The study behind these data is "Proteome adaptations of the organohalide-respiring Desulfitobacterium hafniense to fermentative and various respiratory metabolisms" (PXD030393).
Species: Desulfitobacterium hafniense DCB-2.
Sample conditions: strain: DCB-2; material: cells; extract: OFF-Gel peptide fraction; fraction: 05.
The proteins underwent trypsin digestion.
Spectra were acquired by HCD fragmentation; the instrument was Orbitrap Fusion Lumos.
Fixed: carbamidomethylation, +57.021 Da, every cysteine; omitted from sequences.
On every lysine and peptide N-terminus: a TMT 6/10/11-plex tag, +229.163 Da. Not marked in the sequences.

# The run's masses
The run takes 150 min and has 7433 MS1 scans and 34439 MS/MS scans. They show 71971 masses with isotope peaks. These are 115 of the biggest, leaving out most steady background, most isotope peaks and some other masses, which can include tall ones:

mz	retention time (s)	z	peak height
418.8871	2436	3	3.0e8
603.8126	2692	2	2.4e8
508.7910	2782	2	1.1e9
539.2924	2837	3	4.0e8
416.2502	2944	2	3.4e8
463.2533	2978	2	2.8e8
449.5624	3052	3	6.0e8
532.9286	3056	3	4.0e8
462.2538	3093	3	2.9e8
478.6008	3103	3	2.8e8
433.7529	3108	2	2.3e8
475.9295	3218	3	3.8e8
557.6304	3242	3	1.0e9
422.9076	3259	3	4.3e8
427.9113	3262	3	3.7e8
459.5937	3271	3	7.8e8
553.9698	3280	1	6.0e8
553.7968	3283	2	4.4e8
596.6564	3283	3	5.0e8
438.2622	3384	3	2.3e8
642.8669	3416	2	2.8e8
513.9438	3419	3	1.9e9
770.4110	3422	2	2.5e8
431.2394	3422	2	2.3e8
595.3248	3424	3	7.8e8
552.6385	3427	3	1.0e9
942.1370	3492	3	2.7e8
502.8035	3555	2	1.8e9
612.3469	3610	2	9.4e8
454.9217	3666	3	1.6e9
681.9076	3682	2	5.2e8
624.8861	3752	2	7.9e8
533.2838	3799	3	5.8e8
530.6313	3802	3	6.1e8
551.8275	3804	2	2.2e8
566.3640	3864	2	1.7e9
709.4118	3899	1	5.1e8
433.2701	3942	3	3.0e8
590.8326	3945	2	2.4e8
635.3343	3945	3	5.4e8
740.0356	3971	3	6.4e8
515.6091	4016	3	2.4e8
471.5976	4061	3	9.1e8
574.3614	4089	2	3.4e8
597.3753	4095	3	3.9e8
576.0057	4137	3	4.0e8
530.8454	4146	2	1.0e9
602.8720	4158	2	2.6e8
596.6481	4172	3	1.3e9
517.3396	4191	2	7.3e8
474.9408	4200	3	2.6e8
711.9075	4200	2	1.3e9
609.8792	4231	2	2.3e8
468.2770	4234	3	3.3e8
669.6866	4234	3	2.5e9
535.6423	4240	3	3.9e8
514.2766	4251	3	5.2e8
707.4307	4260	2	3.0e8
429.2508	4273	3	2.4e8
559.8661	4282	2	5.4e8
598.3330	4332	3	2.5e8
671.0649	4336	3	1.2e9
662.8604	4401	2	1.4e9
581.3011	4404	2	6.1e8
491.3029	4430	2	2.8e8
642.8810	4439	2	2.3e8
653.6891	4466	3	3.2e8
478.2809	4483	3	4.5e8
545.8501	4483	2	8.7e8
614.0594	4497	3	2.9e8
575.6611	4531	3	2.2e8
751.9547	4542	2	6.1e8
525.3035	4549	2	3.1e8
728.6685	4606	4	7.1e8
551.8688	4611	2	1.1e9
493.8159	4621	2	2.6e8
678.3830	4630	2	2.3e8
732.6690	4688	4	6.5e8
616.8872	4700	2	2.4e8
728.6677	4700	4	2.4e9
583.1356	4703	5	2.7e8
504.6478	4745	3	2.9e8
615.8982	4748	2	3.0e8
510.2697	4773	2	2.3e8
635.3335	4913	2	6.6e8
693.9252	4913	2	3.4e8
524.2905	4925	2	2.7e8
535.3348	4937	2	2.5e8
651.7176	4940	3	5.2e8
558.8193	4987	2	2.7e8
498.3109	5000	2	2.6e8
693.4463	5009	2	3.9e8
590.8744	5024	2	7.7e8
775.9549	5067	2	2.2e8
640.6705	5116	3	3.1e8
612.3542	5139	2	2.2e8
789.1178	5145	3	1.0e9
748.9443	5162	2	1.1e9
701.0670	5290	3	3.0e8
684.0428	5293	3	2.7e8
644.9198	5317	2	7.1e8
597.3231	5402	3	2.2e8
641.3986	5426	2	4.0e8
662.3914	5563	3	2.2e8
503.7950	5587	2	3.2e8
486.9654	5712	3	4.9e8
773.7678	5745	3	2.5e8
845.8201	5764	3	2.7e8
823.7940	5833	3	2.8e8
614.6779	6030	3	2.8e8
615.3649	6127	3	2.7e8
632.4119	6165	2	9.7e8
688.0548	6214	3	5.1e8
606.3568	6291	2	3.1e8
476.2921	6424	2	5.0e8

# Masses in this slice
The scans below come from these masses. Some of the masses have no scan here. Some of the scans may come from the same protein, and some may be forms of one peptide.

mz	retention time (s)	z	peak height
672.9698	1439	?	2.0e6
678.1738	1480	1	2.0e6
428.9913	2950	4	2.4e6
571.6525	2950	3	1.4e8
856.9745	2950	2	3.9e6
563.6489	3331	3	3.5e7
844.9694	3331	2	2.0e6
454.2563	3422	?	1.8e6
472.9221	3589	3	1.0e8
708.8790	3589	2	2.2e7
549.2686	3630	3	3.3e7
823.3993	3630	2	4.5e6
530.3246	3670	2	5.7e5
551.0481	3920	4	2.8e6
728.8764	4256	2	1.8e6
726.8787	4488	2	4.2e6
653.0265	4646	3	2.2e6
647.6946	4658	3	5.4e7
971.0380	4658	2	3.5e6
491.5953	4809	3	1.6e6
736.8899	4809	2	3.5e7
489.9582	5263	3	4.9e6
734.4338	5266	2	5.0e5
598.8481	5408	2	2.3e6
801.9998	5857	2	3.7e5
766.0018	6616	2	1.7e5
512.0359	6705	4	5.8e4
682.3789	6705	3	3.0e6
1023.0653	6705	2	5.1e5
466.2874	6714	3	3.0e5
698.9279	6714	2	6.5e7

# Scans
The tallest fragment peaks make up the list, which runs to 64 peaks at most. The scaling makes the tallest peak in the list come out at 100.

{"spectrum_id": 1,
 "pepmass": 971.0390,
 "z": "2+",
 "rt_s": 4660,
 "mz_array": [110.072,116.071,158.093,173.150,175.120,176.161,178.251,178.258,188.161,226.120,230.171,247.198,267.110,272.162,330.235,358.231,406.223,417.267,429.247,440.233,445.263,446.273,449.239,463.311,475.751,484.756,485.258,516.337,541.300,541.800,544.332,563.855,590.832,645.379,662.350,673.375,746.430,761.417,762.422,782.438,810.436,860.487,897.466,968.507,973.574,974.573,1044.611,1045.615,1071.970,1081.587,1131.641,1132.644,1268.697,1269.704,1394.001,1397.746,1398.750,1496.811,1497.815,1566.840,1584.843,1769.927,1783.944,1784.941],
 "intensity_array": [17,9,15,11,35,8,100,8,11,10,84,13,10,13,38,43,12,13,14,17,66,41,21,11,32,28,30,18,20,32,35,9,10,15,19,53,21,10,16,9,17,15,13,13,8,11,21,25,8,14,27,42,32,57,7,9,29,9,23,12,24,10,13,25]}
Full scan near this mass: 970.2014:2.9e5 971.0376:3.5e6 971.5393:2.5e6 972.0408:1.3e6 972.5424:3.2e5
Fragment assignments:
175.120 y1
446.273 y4
662.350 y6
761.417 y7
860.487 y8
973.574 y9
1044.611 y10
1131.641 y11
1268.697 y12
1397.746 y13
1496.811 y14
358.231 b1
445.263 b2
544.332 b3
673.375 b4
810.436 b5
897.466 b6
968.507 b7
1081.587 b8
541.300 b8^2
590.832 b9^2
158.093 y1-NH3
429.247 y4-NH3
330.235 a1
417.267 a2
516.337 a3
645.379 a4
782.438 a5
267.110 internal-EH
272.162 internal-SAL
110.072 imm(H)
230.171 intact tag
1045.615 y10 isotope
Assignment: QSVEHSALVVSELGTR (confident)
Source protein: Methyl-accepting chemotaxis sensory transducer (Dhaf_3774, B8FRN0)

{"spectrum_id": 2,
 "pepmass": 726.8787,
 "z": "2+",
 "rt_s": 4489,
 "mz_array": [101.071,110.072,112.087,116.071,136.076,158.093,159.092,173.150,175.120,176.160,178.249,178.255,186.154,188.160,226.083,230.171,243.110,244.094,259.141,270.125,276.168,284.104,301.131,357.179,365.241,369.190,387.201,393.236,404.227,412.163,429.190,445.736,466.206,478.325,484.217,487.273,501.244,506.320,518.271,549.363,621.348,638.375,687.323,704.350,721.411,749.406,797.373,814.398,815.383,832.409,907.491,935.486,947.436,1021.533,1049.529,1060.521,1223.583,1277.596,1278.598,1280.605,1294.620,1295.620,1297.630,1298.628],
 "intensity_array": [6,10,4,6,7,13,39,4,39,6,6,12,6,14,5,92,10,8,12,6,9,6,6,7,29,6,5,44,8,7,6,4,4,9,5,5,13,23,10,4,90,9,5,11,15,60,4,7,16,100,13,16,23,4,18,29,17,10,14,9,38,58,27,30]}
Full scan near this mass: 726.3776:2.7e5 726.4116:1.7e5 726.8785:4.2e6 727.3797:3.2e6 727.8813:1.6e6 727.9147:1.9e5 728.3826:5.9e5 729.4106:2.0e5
Fragment assignments:
175.120 y1
276.168 y2
404.227 y3
518.271 y4
704.350 y5
832.409 y6
947.436 y7
1060.521 y8
393.236 b1
506.320 b2
621.348 b3
749.406 b4
935.486 b5
1049.529 b6
158.093 y1-NH3
259.141 y2-NH3
387.201 y3-NH3
501.244 y4-NH3
687.323 y5-NH3
814.398 y6-H2O
815.383 y6-NH3
365.241 a1
478.325 a2
721.411 a4
907.491 a5
1021.533 a6
243.110 internal-NQ
244.094 internal-DQ
301.131 internal-WN
357.179 internal-IDQ
429.190 internal-QWN
101.071 imm(Q)
112.087 imm(R-NH3)
136.076 imm(Y)
159.092 imm(W)
230.171 intact tag
Assignment: YIDQWNQTR (confident)
Source protein: Glutamine--scyllo-inositol transaminase (Dhaf_4493, B8FWJ6)

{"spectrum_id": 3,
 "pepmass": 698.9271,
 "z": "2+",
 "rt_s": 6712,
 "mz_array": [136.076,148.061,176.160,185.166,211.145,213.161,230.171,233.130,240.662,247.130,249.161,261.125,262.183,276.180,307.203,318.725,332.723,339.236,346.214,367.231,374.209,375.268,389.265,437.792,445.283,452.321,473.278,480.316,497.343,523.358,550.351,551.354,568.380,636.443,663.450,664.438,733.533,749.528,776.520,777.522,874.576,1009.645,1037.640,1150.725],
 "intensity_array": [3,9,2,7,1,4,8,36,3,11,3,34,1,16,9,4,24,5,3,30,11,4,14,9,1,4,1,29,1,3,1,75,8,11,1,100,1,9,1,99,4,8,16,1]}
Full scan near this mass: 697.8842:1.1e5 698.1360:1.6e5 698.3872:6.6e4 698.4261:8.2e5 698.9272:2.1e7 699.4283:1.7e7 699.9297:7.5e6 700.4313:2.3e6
Fragment assignments:
148.061 y1
247.130 y2
367.231 b1
480.316 b2
551.354 b3
664.438 b4
777.522 b5
389.265 b5^2
874.576 b6
437.792 b6^2
1037.640 b7
1150.725 b8
339.236 a1
452.321 a2
523.358 a3
636.443 a4
749.528 a5
1009.645 a7
185.166 internal-IV-CO
211.145 internal-LP
213.161 internal-IV
233.130 internal-PY-CO
261.125 internal-PY
374.209 internal-LPY
473.278 internal-PYIV
136.076 imm(Y)
230.171 intact tag
Assignment: HIALLPYIVE (confident)
Source protein: Small ribosomal subunit protein bS18 (rpsR, Q24MB9)

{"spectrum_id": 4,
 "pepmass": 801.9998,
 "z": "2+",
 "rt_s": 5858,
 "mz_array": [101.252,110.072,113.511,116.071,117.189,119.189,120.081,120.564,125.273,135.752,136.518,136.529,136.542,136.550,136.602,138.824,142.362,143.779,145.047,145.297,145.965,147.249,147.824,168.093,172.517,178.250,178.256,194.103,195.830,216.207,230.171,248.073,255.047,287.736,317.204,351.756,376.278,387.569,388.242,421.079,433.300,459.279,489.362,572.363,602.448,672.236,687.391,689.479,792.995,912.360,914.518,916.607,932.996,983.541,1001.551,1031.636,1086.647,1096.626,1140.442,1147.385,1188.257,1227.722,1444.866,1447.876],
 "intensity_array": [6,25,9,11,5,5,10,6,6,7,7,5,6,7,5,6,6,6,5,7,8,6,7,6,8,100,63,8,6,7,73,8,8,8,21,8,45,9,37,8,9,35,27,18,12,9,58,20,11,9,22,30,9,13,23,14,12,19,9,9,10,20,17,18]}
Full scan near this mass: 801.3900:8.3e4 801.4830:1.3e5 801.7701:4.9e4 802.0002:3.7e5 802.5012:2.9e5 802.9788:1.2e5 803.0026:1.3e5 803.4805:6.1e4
Fragment assignments:
376.278 y1
489.362 y2
602.448 y3
689.479 y4
916.607 y6
1031.636 y7
317.204 b1
388.242 b2
459.279 b3
572.363 b4
687.391 b5
914.518 b7
1001.551 b8
1227.722 b10
983.541 b8-H2O
1096.626 b9-H2O
792.995 p-H2O^2
230.171 intact tag
Assignment: SAAIDNLSLIK (confident)
Source protein: Methyl-accepting chemotaxis sensory transducer (Dhaf_3774, B8FRN0)

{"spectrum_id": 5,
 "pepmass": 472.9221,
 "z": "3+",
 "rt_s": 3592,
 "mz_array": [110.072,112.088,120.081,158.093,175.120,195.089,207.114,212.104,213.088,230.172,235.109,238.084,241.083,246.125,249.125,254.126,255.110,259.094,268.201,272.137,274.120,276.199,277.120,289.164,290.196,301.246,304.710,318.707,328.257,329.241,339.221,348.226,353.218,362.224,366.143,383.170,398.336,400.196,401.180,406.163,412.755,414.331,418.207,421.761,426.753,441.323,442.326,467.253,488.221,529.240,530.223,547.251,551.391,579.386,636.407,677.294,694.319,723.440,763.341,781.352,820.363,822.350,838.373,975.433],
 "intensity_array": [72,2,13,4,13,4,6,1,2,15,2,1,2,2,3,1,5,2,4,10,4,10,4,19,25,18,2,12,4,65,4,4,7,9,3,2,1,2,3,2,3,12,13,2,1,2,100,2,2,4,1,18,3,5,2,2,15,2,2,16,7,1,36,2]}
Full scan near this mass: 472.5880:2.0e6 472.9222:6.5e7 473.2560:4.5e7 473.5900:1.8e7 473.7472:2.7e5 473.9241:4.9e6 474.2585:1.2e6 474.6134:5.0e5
Fragment assignments:
175.120 y1
289.164 y2
418.207 y3
547.251 y4
694.319 y5
781.352 y6
838.373 y7
975.433 y8
488.221 y8^2
329.241 b1
442.326 b2
579.386 b3
290.196 b3^2
636.407 b4
318.707 b4^2
723.440 b5
362.224 b5^2
158.093 y1-NH3
272.137 y2-NH3
400.196 y3-H2O
401.180 y3-NH3
529.240 y4-H2O
530.223 y4-NH3
677.294 y5-NH3
763.341 y6-H2O
820.363 y7-H2O
353.218 b5-H2O^2
426.753 b6-H2O^2
301.246 a1
414.331 a2
551.391 a3
195.089 internal-HG
207.114 internal-SF-CO
235.109 internal-SF
241.083 internal-EE-H2O
249.125 internal-FE-CO
259.094 internal-EE
277.120 internal-FE
406.163 internal-FEE
110.072 imm(H)
112.088 imm(R-NH3)
120.081 imm(F)
230.172 intact tag
Assignment: VIHGSFEENR (confident)
Source protein: Methyl-accepting chemotaxis sensory transducer (Dhaf_3774, B8FRN0)

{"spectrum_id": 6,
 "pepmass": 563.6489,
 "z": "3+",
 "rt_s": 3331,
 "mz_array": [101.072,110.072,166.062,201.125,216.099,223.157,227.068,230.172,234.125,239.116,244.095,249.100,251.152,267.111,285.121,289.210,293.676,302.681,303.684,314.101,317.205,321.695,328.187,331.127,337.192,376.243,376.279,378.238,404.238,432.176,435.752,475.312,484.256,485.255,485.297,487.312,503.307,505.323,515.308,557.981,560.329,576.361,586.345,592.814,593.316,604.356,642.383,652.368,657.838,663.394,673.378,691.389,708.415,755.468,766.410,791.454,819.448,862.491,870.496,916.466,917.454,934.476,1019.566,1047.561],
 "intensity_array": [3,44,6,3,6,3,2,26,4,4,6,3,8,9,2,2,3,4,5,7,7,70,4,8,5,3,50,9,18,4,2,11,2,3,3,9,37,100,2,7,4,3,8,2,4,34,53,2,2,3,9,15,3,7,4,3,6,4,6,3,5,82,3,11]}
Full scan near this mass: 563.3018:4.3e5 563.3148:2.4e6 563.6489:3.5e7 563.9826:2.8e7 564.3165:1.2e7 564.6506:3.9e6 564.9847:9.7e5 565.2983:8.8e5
Fragment assignments:
376.279 y1
505.323 y2
642.383 y3
321.695 y3^2
755.468 y4
378.238 y4^2
870.496 y5
435.752 y5^2
317.205 b1
404.238 b2
503.307 b3
604.356 b4
691.389 b5
819.448 b6
934.476 b7
1047.561 b8
592.814 b9^2
487.312 y2-H2O
485.297 b3-H2O
586.345 b4-H2O
673.378 b5-H2O
916.466 b7-H2O
917.454 b7-NH3
289.210 a1
376.243 a2
475.312 a3
576.361 a4
663.394 a5
791.454 a6
1019.566 a8
201.125 internal-VT
216.099 internal-SQ
223.157 internal-IH-CO
239.116 internal-HE-CO
244.095 internal-QD
249.100 internal-HE-H2O
251.152 internal-IH
267.111 internal-HE
331.127 internal-SQD
432.176 internal-TSQD
101.072 imm(Q)
110.072 imm(H)
230.172 intact tag
Assignment: SSVTSQDIHEK (confident)
Source protein: Thymidylate kinase (tmk, B8FZX7)

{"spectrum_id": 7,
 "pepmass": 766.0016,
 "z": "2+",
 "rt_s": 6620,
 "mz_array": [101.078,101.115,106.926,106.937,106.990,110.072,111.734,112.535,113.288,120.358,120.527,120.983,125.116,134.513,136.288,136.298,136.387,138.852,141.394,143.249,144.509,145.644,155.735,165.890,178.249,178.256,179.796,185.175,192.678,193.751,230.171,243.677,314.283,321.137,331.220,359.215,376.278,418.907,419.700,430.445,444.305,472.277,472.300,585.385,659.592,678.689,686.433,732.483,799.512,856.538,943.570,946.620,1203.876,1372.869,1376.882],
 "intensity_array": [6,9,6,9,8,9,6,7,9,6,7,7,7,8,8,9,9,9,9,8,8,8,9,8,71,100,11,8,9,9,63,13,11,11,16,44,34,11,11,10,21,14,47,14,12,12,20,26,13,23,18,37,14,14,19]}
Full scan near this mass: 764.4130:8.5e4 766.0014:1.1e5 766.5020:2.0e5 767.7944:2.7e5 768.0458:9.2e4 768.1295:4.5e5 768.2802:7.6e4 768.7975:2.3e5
Fragment assignments:
376.278 y1
732.483 y5
946.620 y7
359.215 b1
472.300 b2
585.385 b3
686.433 b4
799.512 b5
856.538 b6
943.570 b7
331.220 a1
444.305 a2
230.171 intact tag
Assignment: ELITLGSLVK (confident)
Source protein: Phosphomethylpyrimidine synthase (thiC, B8FUD2)

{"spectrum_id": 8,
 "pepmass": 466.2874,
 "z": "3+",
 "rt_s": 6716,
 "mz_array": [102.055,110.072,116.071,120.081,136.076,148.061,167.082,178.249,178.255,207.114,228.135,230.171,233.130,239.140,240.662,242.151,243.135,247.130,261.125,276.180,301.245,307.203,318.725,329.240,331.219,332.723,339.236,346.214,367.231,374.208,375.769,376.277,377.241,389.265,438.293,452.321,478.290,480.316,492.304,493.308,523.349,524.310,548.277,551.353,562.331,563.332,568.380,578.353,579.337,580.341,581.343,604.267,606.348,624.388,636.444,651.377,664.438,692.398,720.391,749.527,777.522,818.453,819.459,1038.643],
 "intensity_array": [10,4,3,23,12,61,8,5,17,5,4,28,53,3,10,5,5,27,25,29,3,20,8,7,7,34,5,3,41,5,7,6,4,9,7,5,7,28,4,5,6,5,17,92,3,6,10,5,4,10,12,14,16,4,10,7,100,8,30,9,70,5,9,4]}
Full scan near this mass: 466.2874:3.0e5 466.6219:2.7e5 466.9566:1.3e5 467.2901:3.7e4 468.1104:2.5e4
The same neutral mass as scan 3, at another charge and at about the same time. Shared peaks include scan 3's b1, b2, b3, b4, b5, b5^2, y1 and y2.
Fragment assignments:
148.061 y1
247.130 y2
367.231 b1
480.316 b2
240.662 b2^2
551.353 b3
276.180 b3^2
664.438 b4
332.723 b4^2
777.522 b5
389.265 b5^2
339.236 a1
452.321 a2
636.444 a4
749.527 a5
233.130 internal-PY-CO
261.125 internal-PY
374.208 internal-LPY
102.055 imm(E)
110.072 imm(H)
136.076 imm(Y)
230.171 intact tag
Assignment: HIALLPYIVE (confident)
Source protein: Small ribosomal subunit protein bS18 (rpsR, Q24MB9)

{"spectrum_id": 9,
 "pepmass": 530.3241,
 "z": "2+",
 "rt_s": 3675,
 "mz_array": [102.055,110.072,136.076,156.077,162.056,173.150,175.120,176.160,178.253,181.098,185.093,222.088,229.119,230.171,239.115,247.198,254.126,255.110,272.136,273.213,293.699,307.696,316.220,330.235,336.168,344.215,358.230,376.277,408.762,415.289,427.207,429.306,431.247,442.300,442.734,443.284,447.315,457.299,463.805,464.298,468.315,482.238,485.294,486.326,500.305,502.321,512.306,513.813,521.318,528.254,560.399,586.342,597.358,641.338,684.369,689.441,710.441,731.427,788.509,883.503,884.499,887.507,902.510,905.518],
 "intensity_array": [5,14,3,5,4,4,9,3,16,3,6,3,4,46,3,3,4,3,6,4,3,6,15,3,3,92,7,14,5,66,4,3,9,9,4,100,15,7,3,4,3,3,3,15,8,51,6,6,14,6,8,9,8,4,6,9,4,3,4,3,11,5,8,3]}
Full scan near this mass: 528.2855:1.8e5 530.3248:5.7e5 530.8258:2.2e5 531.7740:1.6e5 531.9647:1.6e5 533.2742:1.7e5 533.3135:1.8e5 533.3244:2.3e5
Fragment assignments:
175.120 y1
344.215 b2
457.299 b3
272.136 y2-H2O
316.220 a2
429.306 a3
521.318 p-H2O^2
230.171 intact tag
Assignment: GGIILSDR (likely)
Source protein: Thymidylate kinase (tmk, B8FZX7), if the peptide is right

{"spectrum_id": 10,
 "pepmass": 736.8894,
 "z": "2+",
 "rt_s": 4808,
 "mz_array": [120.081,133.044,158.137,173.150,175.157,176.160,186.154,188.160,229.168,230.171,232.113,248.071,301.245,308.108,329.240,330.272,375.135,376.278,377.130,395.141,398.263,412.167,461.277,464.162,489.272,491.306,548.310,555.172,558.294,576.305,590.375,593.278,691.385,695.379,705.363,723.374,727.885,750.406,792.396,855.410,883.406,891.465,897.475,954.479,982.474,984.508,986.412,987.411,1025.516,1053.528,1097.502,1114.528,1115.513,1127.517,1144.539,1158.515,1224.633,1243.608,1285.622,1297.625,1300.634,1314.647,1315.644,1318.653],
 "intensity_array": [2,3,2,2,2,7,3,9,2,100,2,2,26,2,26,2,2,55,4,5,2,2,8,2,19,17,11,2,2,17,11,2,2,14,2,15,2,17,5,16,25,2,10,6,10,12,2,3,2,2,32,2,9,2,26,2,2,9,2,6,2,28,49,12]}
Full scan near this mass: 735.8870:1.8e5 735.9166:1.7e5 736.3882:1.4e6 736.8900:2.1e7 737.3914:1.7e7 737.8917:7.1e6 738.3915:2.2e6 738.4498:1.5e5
Fragment assignments:
376.278 y1
491.306 y2
590.375 y3
750.406 y4
897.475 y5
984.508 y6
1144.539 y7
329.240 b1
489.272 b2
576.305 b3
723.374 b4
883.406 b5
982.474 b6
1097.502 b7
1127.517 y7-NH3
558.294 b3-H2O
705.363 b4-H2O
301.245 a1
461.277 a2
548.310 a3
695.379 a4
855.410 a5
954.479 a6
727.885 p-H2O^2
248.071 internal-CS
308.108 internal-FC
375.135 internal-CVD
377.130 internal-CSF-H2O
395.141 internal-CSF
555.172 internal-CSFC
120.081 imm(F)
133.044 imm(C(cam))
230.171 intact tag
Assignment: VCSFCVDK (confident)
Source protein: Small ribosomal subunit protein bS18 (rpsR, Q24MB9)

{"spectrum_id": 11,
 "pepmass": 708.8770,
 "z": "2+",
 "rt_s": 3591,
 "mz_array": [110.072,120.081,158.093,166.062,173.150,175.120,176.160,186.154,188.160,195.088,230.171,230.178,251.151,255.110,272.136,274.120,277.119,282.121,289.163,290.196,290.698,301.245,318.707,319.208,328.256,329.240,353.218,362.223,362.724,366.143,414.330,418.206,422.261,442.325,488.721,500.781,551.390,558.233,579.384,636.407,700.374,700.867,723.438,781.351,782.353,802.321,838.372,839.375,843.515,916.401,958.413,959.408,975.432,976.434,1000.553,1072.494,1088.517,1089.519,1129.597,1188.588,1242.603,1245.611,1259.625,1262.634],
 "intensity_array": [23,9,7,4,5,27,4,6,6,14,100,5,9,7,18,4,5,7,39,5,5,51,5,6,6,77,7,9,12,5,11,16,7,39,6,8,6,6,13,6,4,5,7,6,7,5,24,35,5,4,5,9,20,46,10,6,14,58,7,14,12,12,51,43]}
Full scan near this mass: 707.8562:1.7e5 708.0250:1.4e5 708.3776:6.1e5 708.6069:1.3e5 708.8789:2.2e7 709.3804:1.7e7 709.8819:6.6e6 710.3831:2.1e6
Same neutral mass as scan 5, at another charge and at about the same time. Shared peaks include that scan's b5, b5^2, y1, y2, y3, y6, y7 and y8.
Fragment assignments:
175.120 y1
289.163 y2
418.206 y3
781.351 y6
838.372 y7
975.432 y8
1088.517 y9
329.240 b1
442.325 b2
579.384 b3
636.407 b4
723.438 b5
362.223 b5^2
158.093 y1-NH3
272.136 y2-NH3
958.413 y8-NH3
353.218 b5-H2O^2
301.245 a1
414.330 a2
551.390 a3
195.088 internal-HG
251.151 internal-IH
277.119 internal-FE
282.121 internal-HGS
110.072 imm(H)
120.081 imm(F)
230.171 intact tag
Assignment: VIHGSFEENR (confident)
Source protein: Methyl-accepting chemotaxis sensory transducer (Dhaf_3774, B8FRN0)

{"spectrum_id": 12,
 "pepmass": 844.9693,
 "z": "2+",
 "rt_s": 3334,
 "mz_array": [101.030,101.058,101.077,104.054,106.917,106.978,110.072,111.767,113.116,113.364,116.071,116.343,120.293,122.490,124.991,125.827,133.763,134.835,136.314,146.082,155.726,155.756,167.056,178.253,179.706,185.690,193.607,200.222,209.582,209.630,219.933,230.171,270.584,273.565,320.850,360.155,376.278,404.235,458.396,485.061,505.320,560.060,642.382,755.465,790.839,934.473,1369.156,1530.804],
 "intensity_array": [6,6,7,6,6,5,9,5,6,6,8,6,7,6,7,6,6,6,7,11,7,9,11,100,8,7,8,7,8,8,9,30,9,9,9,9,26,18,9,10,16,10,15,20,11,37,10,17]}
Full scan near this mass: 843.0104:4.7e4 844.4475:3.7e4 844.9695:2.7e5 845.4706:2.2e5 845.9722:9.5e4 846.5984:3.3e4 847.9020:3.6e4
Same neutral mass as scan 6, at another charge and at about the same time. Shared peaks include that scan's b2, b7, y1, y2, y3 and y4.
Fragment assignments:
376.278 y1
505.320 y2
642.382 y3
755.465 y4
404.235 b2
934.473 b7
110.072 imm(H)
230.171 intact tag
Assignment: SSVTSQDIHEK (confident)
Source protein: Thymidylate kinase (tmk, B8FZX7)

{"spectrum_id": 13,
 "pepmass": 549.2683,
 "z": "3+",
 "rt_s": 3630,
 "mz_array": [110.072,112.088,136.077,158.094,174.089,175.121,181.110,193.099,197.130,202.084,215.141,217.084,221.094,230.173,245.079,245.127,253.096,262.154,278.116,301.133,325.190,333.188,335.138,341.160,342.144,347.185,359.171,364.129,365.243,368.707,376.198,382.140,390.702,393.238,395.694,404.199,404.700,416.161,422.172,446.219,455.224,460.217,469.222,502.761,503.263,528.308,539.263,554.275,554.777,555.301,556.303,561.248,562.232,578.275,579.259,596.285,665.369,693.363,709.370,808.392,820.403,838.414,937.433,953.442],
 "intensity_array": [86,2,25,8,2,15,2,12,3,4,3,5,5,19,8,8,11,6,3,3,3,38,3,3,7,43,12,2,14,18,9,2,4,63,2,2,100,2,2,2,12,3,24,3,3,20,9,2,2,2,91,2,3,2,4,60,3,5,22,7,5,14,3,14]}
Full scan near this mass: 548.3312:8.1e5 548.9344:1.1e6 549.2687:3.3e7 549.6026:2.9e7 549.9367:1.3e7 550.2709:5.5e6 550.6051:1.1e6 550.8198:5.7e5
Fragment assignments:
175.121 y1
262.154 y2
376.198 y3
539.263 y4
596.285 y5
709.370 y6
838.414 y7
953.442 y8
393.238 b1
556.303 b2
693.363 b3
347.185 b3^2
808.392 b4
404.700 b4^2
937.433 b5
469.222 b5^2
554.275 b7^2
158.094 y1-NH3
245.127 y2-NH3
359.171 y3-NH3
578.275 y5-H2O
579.259 y5-NH3
820.403 y7-H2O
395.694 b4-H2O^2
460.217 b5-H2O^2
365.243 a1
528.308 a2
665.369 a3
174.089 internal-NS-CO
193.099 internal-GY-CO
202.084 internal-NS
217.084 internal-DE-CO
221.094 internal-GY
245.079 internal-DE
253.096 internal-HD
278.116 internal-YN
301.133 internal-YH
335.138 internal-GYN
364.129 internal-HDE-H2O
382.140 internal-HDE
416.161 internal-YHD
422.172 internal-GYNS
110.072 imm(H)
112.088 imm(R-NH3)
136.077 imm(Y)
230.173 intact tag
554.777 b7^2 isotope
Assignment: YYHDEIGYNSR (confident)
Source protein: Glutamine--scyllo-inositol transaminase (Dhaf_4493, B8FWJ6)

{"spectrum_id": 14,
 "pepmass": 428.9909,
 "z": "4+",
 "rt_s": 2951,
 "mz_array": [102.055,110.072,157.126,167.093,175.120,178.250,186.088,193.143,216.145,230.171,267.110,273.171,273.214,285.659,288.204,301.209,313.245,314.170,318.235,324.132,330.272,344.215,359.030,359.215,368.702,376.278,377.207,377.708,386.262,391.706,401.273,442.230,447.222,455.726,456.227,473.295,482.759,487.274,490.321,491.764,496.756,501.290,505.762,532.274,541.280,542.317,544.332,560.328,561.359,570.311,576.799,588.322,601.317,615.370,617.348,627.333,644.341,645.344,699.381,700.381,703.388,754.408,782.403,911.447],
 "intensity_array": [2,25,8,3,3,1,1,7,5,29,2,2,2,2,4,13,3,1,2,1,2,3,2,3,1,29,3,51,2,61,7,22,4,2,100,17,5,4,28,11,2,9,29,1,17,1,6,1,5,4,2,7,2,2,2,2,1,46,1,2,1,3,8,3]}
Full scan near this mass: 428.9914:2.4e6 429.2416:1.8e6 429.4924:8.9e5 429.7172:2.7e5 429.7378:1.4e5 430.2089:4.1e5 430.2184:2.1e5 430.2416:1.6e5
Fragment assignments:
376.278 y1
490.321 y2
561.359 y3
359.215 b1
487.274 b2
588.322 b3
645.344 b4
782.403 b5
391.706 b5^2
911.447 b6
456.227 b6^2
505.762 b7^2
541.280 b8^2
576.799 b9^2
473.295 y2-NH3
544.332 y3-NH3
615.370 y4-NH3
570.311 b3-H2O
627.333 b4-H2O
447.222 b6-H2O^2
496.756 b7-H2O^2
532.274 b8-H2O^2
560.328 a3
617.348 a4
754.408 a5
186.088 internal-AN
267.110 internal-HE
324.132 internal-GHE
102.055 imm(E)
110.072 imm(H)
230.171 intact tag
Assignment: EQTGHEVAAANK (confident)
Source protein: Methyl-accepting chemotaxis sensory transducer (Dhaf_3774, B8FRN0)

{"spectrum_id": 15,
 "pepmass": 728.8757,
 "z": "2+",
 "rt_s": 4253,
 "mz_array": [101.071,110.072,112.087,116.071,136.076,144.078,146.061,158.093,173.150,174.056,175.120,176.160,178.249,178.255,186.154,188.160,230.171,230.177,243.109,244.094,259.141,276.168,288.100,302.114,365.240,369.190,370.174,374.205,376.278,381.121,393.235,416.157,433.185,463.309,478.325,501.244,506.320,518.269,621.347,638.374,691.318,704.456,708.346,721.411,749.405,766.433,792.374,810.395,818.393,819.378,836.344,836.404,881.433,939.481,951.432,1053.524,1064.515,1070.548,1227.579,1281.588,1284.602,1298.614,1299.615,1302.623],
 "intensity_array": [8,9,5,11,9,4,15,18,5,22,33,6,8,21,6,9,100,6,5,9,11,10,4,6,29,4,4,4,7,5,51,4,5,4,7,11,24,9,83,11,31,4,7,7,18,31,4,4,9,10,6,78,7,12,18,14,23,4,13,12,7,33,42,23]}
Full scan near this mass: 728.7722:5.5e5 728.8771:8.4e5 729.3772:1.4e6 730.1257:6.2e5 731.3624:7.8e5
Against scan 2, this peptide measures about 3.99 Da heavier. Shared peaks include scan 2's b1, b2, b3, b4, y1, y2 and y4. Shifted by that mass: that scan's b5 to 939.481, b6 to 1053.524, y5 to 708.346, y6 to 836.404, y7 to 951.432.
Fragment assignments:
175.120 y1
276.168 y2
518.269 y4
708.346 y5
836.404 y6
951.432 y7
1064.515 y8
393.235 b1
506.320 b2
621.347 b3
749.405 b4
939.481 b5
1053.524 b6
158.093 y1-NH3
259.141 y2-NH3
501.244 y4-NH3
691.318 y5-NH3
818.393 y6-H2O
819.378 y6-NH3
365.240 a1
478.325 a2
721.411 a4
243.109 internal-NQ
244.094 internal-DQ
433.185 internal-QW[Trp->Kynurenin]N
101.071 imm(Q)
112.087 imm(R-NH3)
136.076 imm(Y)
230.171 intact tag
Assignment: YIDQW[Trp->Kynurenin]NQTR (probable)
Source protein: Glutamine--scyllo-inositol transaminase (Dhaf_4493, B8FWJ6)

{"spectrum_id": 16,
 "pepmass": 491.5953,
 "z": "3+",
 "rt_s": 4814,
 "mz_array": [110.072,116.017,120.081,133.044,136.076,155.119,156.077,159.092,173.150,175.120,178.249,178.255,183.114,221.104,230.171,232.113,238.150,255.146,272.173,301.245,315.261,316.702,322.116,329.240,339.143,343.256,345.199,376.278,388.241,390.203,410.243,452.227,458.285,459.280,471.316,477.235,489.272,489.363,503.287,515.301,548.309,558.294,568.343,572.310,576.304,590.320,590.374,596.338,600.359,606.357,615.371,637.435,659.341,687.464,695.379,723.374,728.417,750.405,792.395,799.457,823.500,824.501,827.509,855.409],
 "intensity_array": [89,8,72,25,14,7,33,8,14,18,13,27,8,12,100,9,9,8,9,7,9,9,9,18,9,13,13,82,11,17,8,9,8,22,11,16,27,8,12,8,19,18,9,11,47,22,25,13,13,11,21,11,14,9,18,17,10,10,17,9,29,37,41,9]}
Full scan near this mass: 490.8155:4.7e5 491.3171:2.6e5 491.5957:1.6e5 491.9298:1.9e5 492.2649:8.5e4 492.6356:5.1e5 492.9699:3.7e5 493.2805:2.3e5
Same neutral mass as scan 10, in a different charge state and at about the same time. Recurring here: scan 10's b1, b2, b3, b4, y1, y3 and y4.
Fragment assignments:
376.278 y1
590.374 y3
750.405 y4
329.240 b1
489.272 b2
576.304 b3
723.374 b4
558.294 b3-H2O
301.245 a1
548.309 a3
695.379 a4
120.081 imm(F)
133.044 imm(C(cam))
230.171 intact tag
Assignment: VCSFCVDK (confident)
Source protein: Small ribosomal subunit protein bS18 (rpsR, Q24MB9)

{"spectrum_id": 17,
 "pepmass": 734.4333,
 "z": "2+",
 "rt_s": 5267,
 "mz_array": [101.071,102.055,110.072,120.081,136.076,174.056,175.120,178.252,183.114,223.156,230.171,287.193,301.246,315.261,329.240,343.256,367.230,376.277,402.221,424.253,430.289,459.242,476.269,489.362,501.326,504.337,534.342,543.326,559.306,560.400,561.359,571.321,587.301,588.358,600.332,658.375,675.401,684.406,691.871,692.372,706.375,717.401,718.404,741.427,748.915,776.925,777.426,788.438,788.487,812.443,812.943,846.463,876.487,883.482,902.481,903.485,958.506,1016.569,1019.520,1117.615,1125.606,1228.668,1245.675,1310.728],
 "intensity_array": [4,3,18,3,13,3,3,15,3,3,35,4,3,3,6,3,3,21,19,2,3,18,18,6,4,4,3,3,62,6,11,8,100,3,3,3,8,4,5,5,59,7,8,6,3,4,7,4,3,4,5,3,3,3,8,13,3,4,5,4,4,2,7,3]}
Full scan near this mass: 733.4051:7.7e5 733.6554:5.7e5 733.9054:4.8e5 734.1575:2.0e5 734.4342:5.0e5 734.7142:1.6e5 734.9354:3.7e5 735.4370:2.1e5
Fragment assignments:
175.120 y1
534.342 y4
883.482 y7
1125.606 y9
343.256 b1
315.261 a1
102.055 imm(E)
110.072 imm(H)
120.081 imm(F)
230.171 intact tag
Assignment: IIEHPDVFLR (probable)
Source protein: ACT domain-containing protein (Dhaf_3129, B8G091)
Likely also present: VTASEAGGITQHIGAYQVEINGQK (4+, m/z 733.15): y1 376.277, b2 430.289, b3 501.326, y2 504.337, y3 561.359, b4 588.358, y4 675.401, b5 717.401, b6 788.438, y5 788.487, b8 902.481

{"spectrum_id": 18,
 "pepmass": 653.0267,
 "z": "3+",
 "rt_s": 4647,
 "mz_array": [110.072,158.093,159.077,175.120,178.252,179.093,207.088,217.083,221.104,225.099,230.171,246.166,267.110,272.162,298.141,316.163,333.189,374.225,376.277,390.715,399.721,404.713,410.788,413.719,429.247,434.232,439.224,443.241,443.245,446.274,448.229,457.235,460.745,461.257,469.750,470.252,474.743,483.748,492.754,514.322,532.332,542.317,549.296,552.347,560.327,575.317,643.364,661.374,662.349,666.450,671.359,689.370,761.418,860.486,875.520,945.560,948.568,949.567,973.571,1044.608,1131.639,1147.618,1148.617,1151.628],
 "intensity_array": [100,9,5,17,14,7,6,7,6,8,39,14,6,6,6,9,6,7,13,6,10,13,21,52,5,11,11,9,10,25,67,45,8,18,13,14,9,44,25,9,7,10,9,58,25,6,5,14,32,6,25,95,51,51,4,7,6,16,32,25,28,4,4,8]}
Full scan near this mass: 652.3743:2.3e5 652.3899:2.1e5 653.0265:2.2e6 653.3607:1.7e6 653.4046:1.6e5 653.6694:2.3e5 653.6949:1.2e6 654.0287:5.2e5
Fragment assignments: no ion series assigned
Assignment: not identified

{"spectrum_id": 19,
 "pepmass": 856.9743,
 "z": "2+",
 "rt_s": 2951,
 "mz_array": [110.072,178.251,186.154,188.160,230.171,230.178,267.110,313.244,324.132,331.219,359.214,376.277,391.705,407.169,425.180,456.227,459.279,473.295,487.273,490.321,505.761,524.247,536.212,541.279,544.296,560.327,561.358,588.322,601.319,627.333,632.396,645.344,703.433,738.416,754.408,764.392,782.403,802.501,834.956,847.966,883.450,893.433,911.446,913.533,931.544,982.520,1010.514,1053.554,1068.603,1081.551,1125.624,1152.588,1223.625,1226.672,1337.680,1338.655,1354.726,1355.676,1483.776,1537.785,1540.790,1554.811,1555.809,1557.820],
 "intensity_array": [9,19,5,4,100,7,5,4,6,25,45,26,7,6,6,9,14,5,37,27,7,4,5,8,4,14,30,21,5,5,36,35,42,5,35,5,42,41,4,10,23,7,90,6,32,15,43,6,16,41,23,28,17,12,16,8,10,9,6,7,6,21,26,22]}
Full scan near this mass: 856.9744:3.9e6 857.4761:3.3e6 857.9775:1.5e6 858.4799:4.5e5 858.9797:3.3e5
The same neutral mass as scan 14, in a different charge state and at about the same time. Shared peaks include that scan's b5, b6, b6^2, b7^2, b8^2, y1, y2 and y3.
Fragment assignments:
376.277 y1
490.321 y2
561.358 y3
632.396 y4
703.433 y5
802.501 y6
931.544 y7
1068.603 y8
1125.624 y9
1226.672 y10
1354.726 y11
359.214 b1
487.273 b2
588.322 b3
645.344 b4
782.403 b5
911.446 b6
456.227 b6^2
1010.514 b7
505.761 b7^2
1081.551 b8
541.279 b8^2
1152.588 b9
1223.625 b10
1337.680 b11
473.295 y2-NH3
913.533 y7-H2O
627.333 b4-H2O
764.392 b5-H2O
893.433 b6-H2O
331.219 a1
459.279 a2
560.327 a3
754.408 a5
883.450 a6
982.520 a7
1053.554 a8
847.966 p-H2O^2
267.110 internal-HE
324.132 internal-GHE
425.180 internal-TGHE
110.072 imm(H)
230.171 intact tag
Assignment: EQTGHEVAAANK (confident)
Source protein: Methyl-accepting chemotaxis sensory transducer (Dhaf_3774, B8FRN0)

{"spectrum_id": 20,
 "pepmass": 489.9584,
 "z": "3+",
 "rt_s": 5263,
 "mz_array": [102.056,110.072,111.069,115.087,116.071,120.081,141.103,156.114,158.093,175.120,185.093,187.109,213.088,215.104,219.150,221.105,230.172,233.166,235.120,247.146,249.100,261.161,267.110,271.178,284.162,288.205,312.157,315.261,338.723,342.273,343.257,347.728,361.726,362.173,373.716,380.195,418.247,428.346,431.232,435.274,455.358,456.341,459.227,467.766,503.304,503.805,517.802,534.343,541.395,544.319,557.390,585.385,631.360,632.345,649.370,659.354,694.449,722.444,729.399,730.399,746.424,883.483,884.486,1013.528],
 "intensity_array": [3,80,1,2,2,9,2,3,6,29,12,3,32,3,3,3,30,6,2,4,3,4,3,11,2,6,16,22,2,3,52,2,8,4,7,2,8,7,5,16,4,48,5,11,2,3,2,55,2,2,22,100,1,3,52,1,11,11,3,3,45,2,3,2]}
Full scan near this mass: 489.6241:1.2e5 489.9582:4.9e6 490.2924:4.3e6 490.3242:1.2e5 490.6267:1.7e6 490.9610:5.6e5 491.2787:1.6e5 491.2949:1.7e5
Same neutral mass as scan 17, at another charge and at about the same time. Recurring here: that scan's b1, y1, y4 and y7.
Fragment assignments:
175.120 y1
288.205 y2
435.274 y3
534.343 y4
649.370 y5
746.424 y6
373.716 y6^2
883.483 y7
343.257 b1
456.341 b2
585.385 b3
722.444 b4
361.726 b4^2
467.766 b6^2
158.093 y1-NH3
271.178 y2-NH3
418.247 y3-NH3
631.360 y5-H2O
632.345 y5-NH3
729.399 y6-NH3
315.261 a1
428.346 a2
557.390 a3
694.449 a4
185.093 internal-PD-CO
187.109 internal-DV-CO
213.088 internal-PD
215.104 internal-DV
219.150 internal-VF-CO
233.166 internal-FL-CO
235.120 internal-HP
247.146 internal-VF
249.100 internal-EH-H2O
261.161 internal-FL
267.110 internal-EH
312.157 internal-PDV
362.173 internal-DVF
380.195 internal-IEH
459.227 internal-PDVF
102.056 imm(E)
110.072 imm(H)
120.081 imm(F)
230.172 intact tag
Assignment: IIEHPDVFLR (confident)
Source protein: ACT domain-containing protein (Dhaf_3129, B8G091)

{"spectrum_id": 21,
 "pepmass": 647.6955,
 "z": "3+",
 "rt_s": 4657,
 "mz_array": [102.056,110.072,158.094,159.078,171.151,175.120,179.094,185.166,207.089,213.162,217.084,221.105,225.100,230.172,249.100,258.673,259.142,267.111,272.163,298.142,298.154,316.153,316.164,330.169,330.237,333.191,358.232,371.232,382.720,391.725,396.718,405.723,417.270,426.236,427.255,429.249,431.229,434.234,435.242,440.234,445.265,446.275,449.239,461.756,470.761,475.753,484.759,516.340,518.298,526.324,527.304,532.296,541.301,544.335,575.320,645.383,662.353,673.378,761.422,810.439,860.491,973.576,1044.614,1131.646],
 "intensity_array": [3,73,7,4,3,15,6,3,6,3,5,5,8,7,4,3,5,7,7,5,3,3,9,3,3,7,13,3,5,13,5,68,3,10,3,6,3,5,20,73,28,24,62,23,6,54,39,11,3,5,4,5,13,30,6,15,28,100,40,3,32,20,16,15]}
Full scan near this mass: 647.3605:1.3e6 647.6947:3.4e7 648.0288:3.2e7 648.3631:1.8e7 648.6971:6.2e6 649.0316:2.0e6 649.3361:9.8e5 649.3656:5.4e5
Same neutral mass as scan 1, at another charge and at about the same time. The peaks in common include scan 1's y1, y4, y6, y7, y8, y9, y10 and y11.
Fragment assignments:
175.120 y1
333.191 y3
446.275 y4
575.320 y5
662.353 y6
761.422 y7
860.491 y8
973.576 y9
1044.614 y10
1131.646 y11
358.232 b1
445.265 b2
544.335 b3
673.378 b4
810.439 b5
405.723 b5^2
449.239 b6^2
484.759 b7^2
541.301 b8^2
158.094 y1-NH3
259.142 y2-NH3
316.164 y3-NH3
429.249 y4-NH3
427.255 b2-H2O
526.324 b3-H2O
527.304 b3-NH3
396.718 b5-H2O^2
440.234 b6-H2O^2
475.753 b7-H2O^2
532.296 b8-H2O^2
330.237 a1
417.270 a2
516.340 a3
645.383 a4
159.078 internal-SA
185.166 internal-LV-CO
207.089 internal-HS-H2O
213.162 internal-LV
217.084 internal-SE
225.100 internal-HS
249.100 internal-EH-H2O
267.111 internal-EH
272.163 internal-SAL
298.142 internal-SVE-H2O
316.153 internal-SVE
330.169 internal-SEL
371.232 internal-SALV
102.056 imm(E)
110.072 imm(H)
230.172 intact tag
Assignment: QSVEHSALVVSELGTR (confident)
Source protein: Methyl-accepting chemotaxis sensory transducer (Dhaf_3774, B8FRN0)

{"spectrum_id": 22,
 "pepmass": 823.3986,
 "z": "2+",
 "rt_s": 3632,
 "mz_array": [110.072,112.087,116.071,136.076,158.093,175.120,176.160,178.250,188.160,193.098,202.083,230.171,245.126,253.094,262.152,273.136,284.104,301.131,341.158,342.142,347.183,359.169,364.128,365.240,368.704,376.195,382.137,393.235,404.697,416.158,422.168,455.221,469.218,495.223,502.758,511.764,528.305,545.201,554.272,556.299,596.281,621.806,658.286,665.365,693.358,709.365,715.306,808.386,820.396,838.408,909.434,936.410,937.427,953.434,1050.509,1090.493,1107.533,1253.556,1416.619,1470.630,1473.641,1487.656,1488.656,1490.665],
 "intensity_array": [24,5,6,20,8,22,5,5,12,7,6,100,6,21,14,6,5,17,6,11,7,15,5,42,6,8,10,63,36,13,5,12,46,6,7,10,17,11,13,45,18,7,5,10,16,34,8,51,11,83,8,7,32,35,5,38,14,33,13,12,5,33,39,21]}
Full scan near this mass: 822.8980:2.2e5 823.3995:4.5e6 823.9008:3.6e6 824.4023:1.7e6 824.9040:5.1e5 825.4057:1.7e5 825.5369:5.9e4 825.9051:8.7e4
The same neutral mass as scan 13, at another charge and at about the same time. Recurring here: that scan's b7^2, y1, y2, y3, y5, y6, y7 and y8.
Fragment assignments:
175.120 y1
262.152 y2
376.195 y3
596.281 y5
709.365 y6
838.408 y7
953.434 y8
1090.493 y9
1253.556 y10
393.235 b1
556.299 b2
693.358 b3
808.386 b4
937.427 b5
469.218 b5^2
1050.509 b6
1107.533 b7
554.272 b7^2
158.093 y1-NH3
245.126 y2-NH3
359.169 y3-NH3
820.396 y7-H2O
936.410 y8-NH3
365.240 a1
528.305 a2
665.365 a3
909.434 a5
202.083 internal-NS
253.094 internal-HD
273.136 internal-YH-CO
301.131 internal-YH
364.128 internal-HDE-H2O
382.137 internal-HDE
416.158 internal-YHD
422.168 internal-GYNS
495.223 internal-HDEI
545.201 internal-YHDE
110.072 imm(H)
112.087 imm(R-NH3)
136.076 imm(Y)
230.171 intact tag
Assignment: YYHDEIGYNSR (confident)
Source protein: Glutamine--scyllo-inositol transaminase (Dhaf_4493, B8FWJ6)

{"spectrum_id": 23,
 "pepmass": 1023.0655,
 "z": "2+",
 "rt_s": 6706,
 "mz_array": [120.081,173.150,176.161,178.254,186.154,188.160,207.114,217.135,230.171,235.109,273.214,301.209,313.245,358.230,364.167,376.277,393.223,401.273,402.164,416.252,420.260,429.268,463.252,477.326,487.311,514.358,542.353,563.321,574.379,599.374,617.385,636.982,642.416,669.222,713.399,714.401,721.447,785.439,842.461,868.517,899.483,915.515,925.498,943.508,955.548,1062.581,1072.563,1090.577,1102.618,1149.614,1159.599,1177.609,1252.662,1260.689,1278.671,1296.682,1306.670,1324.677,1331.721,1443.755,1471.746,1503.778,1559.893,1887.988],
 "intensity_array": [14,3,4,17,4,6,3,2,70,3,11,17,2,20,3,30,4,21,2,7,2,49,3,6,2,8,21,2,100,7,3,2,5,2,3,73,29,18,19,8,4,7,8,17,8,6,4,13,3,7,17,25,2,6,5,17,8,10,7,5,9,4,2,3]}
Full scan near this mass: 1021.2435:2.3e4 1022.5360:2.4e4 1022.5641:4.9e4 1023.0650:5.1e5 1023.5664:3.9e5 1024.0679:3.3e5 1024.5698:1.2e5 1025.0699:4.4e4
Fragment assignments:
376.277 y1
477.326 y2
574.379 y3
721.447 y4
868.517 y5
955.548 y6
1102.618 y7
1260.689 y9
1331.721 y10
1503.778 y12
301.209 b1
358.230 b2
429.268 b3
542.353 b4
599.374 b5
714.401 b6
785.439 b7
842.461 b8
943.508 b9
1090.577 b10
1177.609 b11
1324.677 b12
1471.746 b13
925.498 b9-H2O
1072.563 b10-H2O
1159.599 b11-H2O
1306.670 b12-H2O
273.214 a1
401.273 a3
514.358 a4
915.515 a9
1062.581 a10
1149.614 a11
1296.682 a12
1443.755 a13
207.114 internal-FS-CO
235.109 internal-FS
120.081 imm(F)
230.171 intact tag
Assignment: AGALGDAGTFSFFPTK (confident)
Source protein: Glutamine--scyllo-inositol transaminase (Dhaf_4493, B8FWJ6)

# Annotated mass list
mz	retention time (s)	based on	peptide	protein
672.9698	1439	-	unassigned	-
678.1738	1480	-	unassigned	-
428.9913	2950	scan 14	EQTGHEVAAANK	Methyl-accepting chemotaxis sensory transducer (B8FRN0)
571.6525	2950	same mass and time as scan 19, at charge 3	EQTGHEVAAANK	Methyl-accepting chemotaxis sensory transducer (B8FRN0)
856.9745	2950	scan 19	EQTGHEVAAANK	Methyl-accepting chemotaxis sensory transducer (B8FRN0)
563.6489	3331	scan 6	SSVTSQDIHEK	tmk
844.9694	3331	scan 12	SSVTSQDIHEK	tmk
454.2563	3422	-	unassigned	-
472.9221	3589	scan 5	VIHGSFEENR	Methyl-accepting chemotaxis sensory transducer (B8FRN0)
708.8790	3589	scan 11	VIHGSFEENR	Methyl-accepting chemotaxis sensory transducer (B8FRN0)
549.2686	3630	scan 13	YYHDEIGYNSR	Glutamine--scyllo-inositol transaminase (B8FWJ6)
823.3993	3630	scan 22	YYHDEIGYNSR	Glutamine--scyllo-inositol transaminase (B8FWJ6)
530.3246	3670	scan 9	GGIILSDR (uncertain)	tmk, if the peptide is right
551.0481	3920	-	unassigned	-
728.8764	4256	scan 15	YIDQW[Trp->Kynurenin]NQTR	Glutamine--scyllo-inositol transaminase (B8FWJ6)
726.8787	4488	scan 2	YIDQWNQTR	Glutamine--scyllo-inositol transaminase (B8FWJ6)
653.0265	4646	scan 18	unassigned	-
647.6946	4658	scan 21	QSVEHSALVVSELGTR	Methyl-accepting chemotaxis sensory transducer (B8FRN0)
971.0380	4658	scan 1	QSVEHSALVVSELGTR	Methyl-accepting chemotaxis sensory transducer (B8FRN0)
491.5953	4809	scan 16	VCSFCVDK	rpsR
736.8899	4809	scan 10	VCSFCVDK	rpsR
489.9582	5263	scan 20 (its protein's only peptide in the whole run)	IIEHPDVFLR	ACT domain-containing protein (B8G091) (rests on one peptide)
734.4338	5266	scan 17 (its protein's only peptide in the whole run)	IIEHPDVFLR	ACT domain-containing protein (B8G091) (rests on one peptide)
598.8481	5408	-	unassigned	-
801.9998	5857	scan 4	SAAIDNLSLIK	Methyl-accepting chemotaxis sensory transducer (B8FRN0)
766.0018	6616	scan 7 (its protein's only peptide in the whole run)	ELITLGSLVK	thiC (rests on one peptide)
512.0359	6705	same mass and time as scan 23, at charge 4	AGALGDAGTFSFFPTK	Glutamine--scyllo-inositol transaminase (B8FWJ6)
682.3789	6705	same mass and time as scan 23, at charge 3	AGALGDAGTFSFFPTK	Glutamine--scyllo-inositol transaminase (B8FWJ6)
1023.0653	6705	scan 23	AGALGDAGTFSFFPTK	Glutamine--scyllo-inositol transaminase (B8FWJ6)
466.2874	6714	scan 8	HIALLPYIVE	rpsR
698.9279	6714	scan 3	HIALLPYIVE	rpsR

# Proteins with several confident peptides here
- Scans 1, 4, 5, 11, 14, 19 and 21: 4 peptides of Methyl-accepting chemotaxis sensory transducer (Dhaf_3774, B8FRN0). These scans cover residues 58-67, 161-183 and 370-385 of its 574 residues.
- Scans 2, 13, 15, 22 and 23: 3 peptides of Glutamine--scyllo-inositol transaminase (Dhaf_4493, B8FWJ6). These scans cover residues 171-186, 220-230 and 245-253 of its 370 residues.
- Scans 3, 8, 10 and 16: 2 peptides of Small ribosomal subunit protein bS18 (rpsR, Q24MB9). These scans cover residues 13-20 and 67-76 of its 76 residues.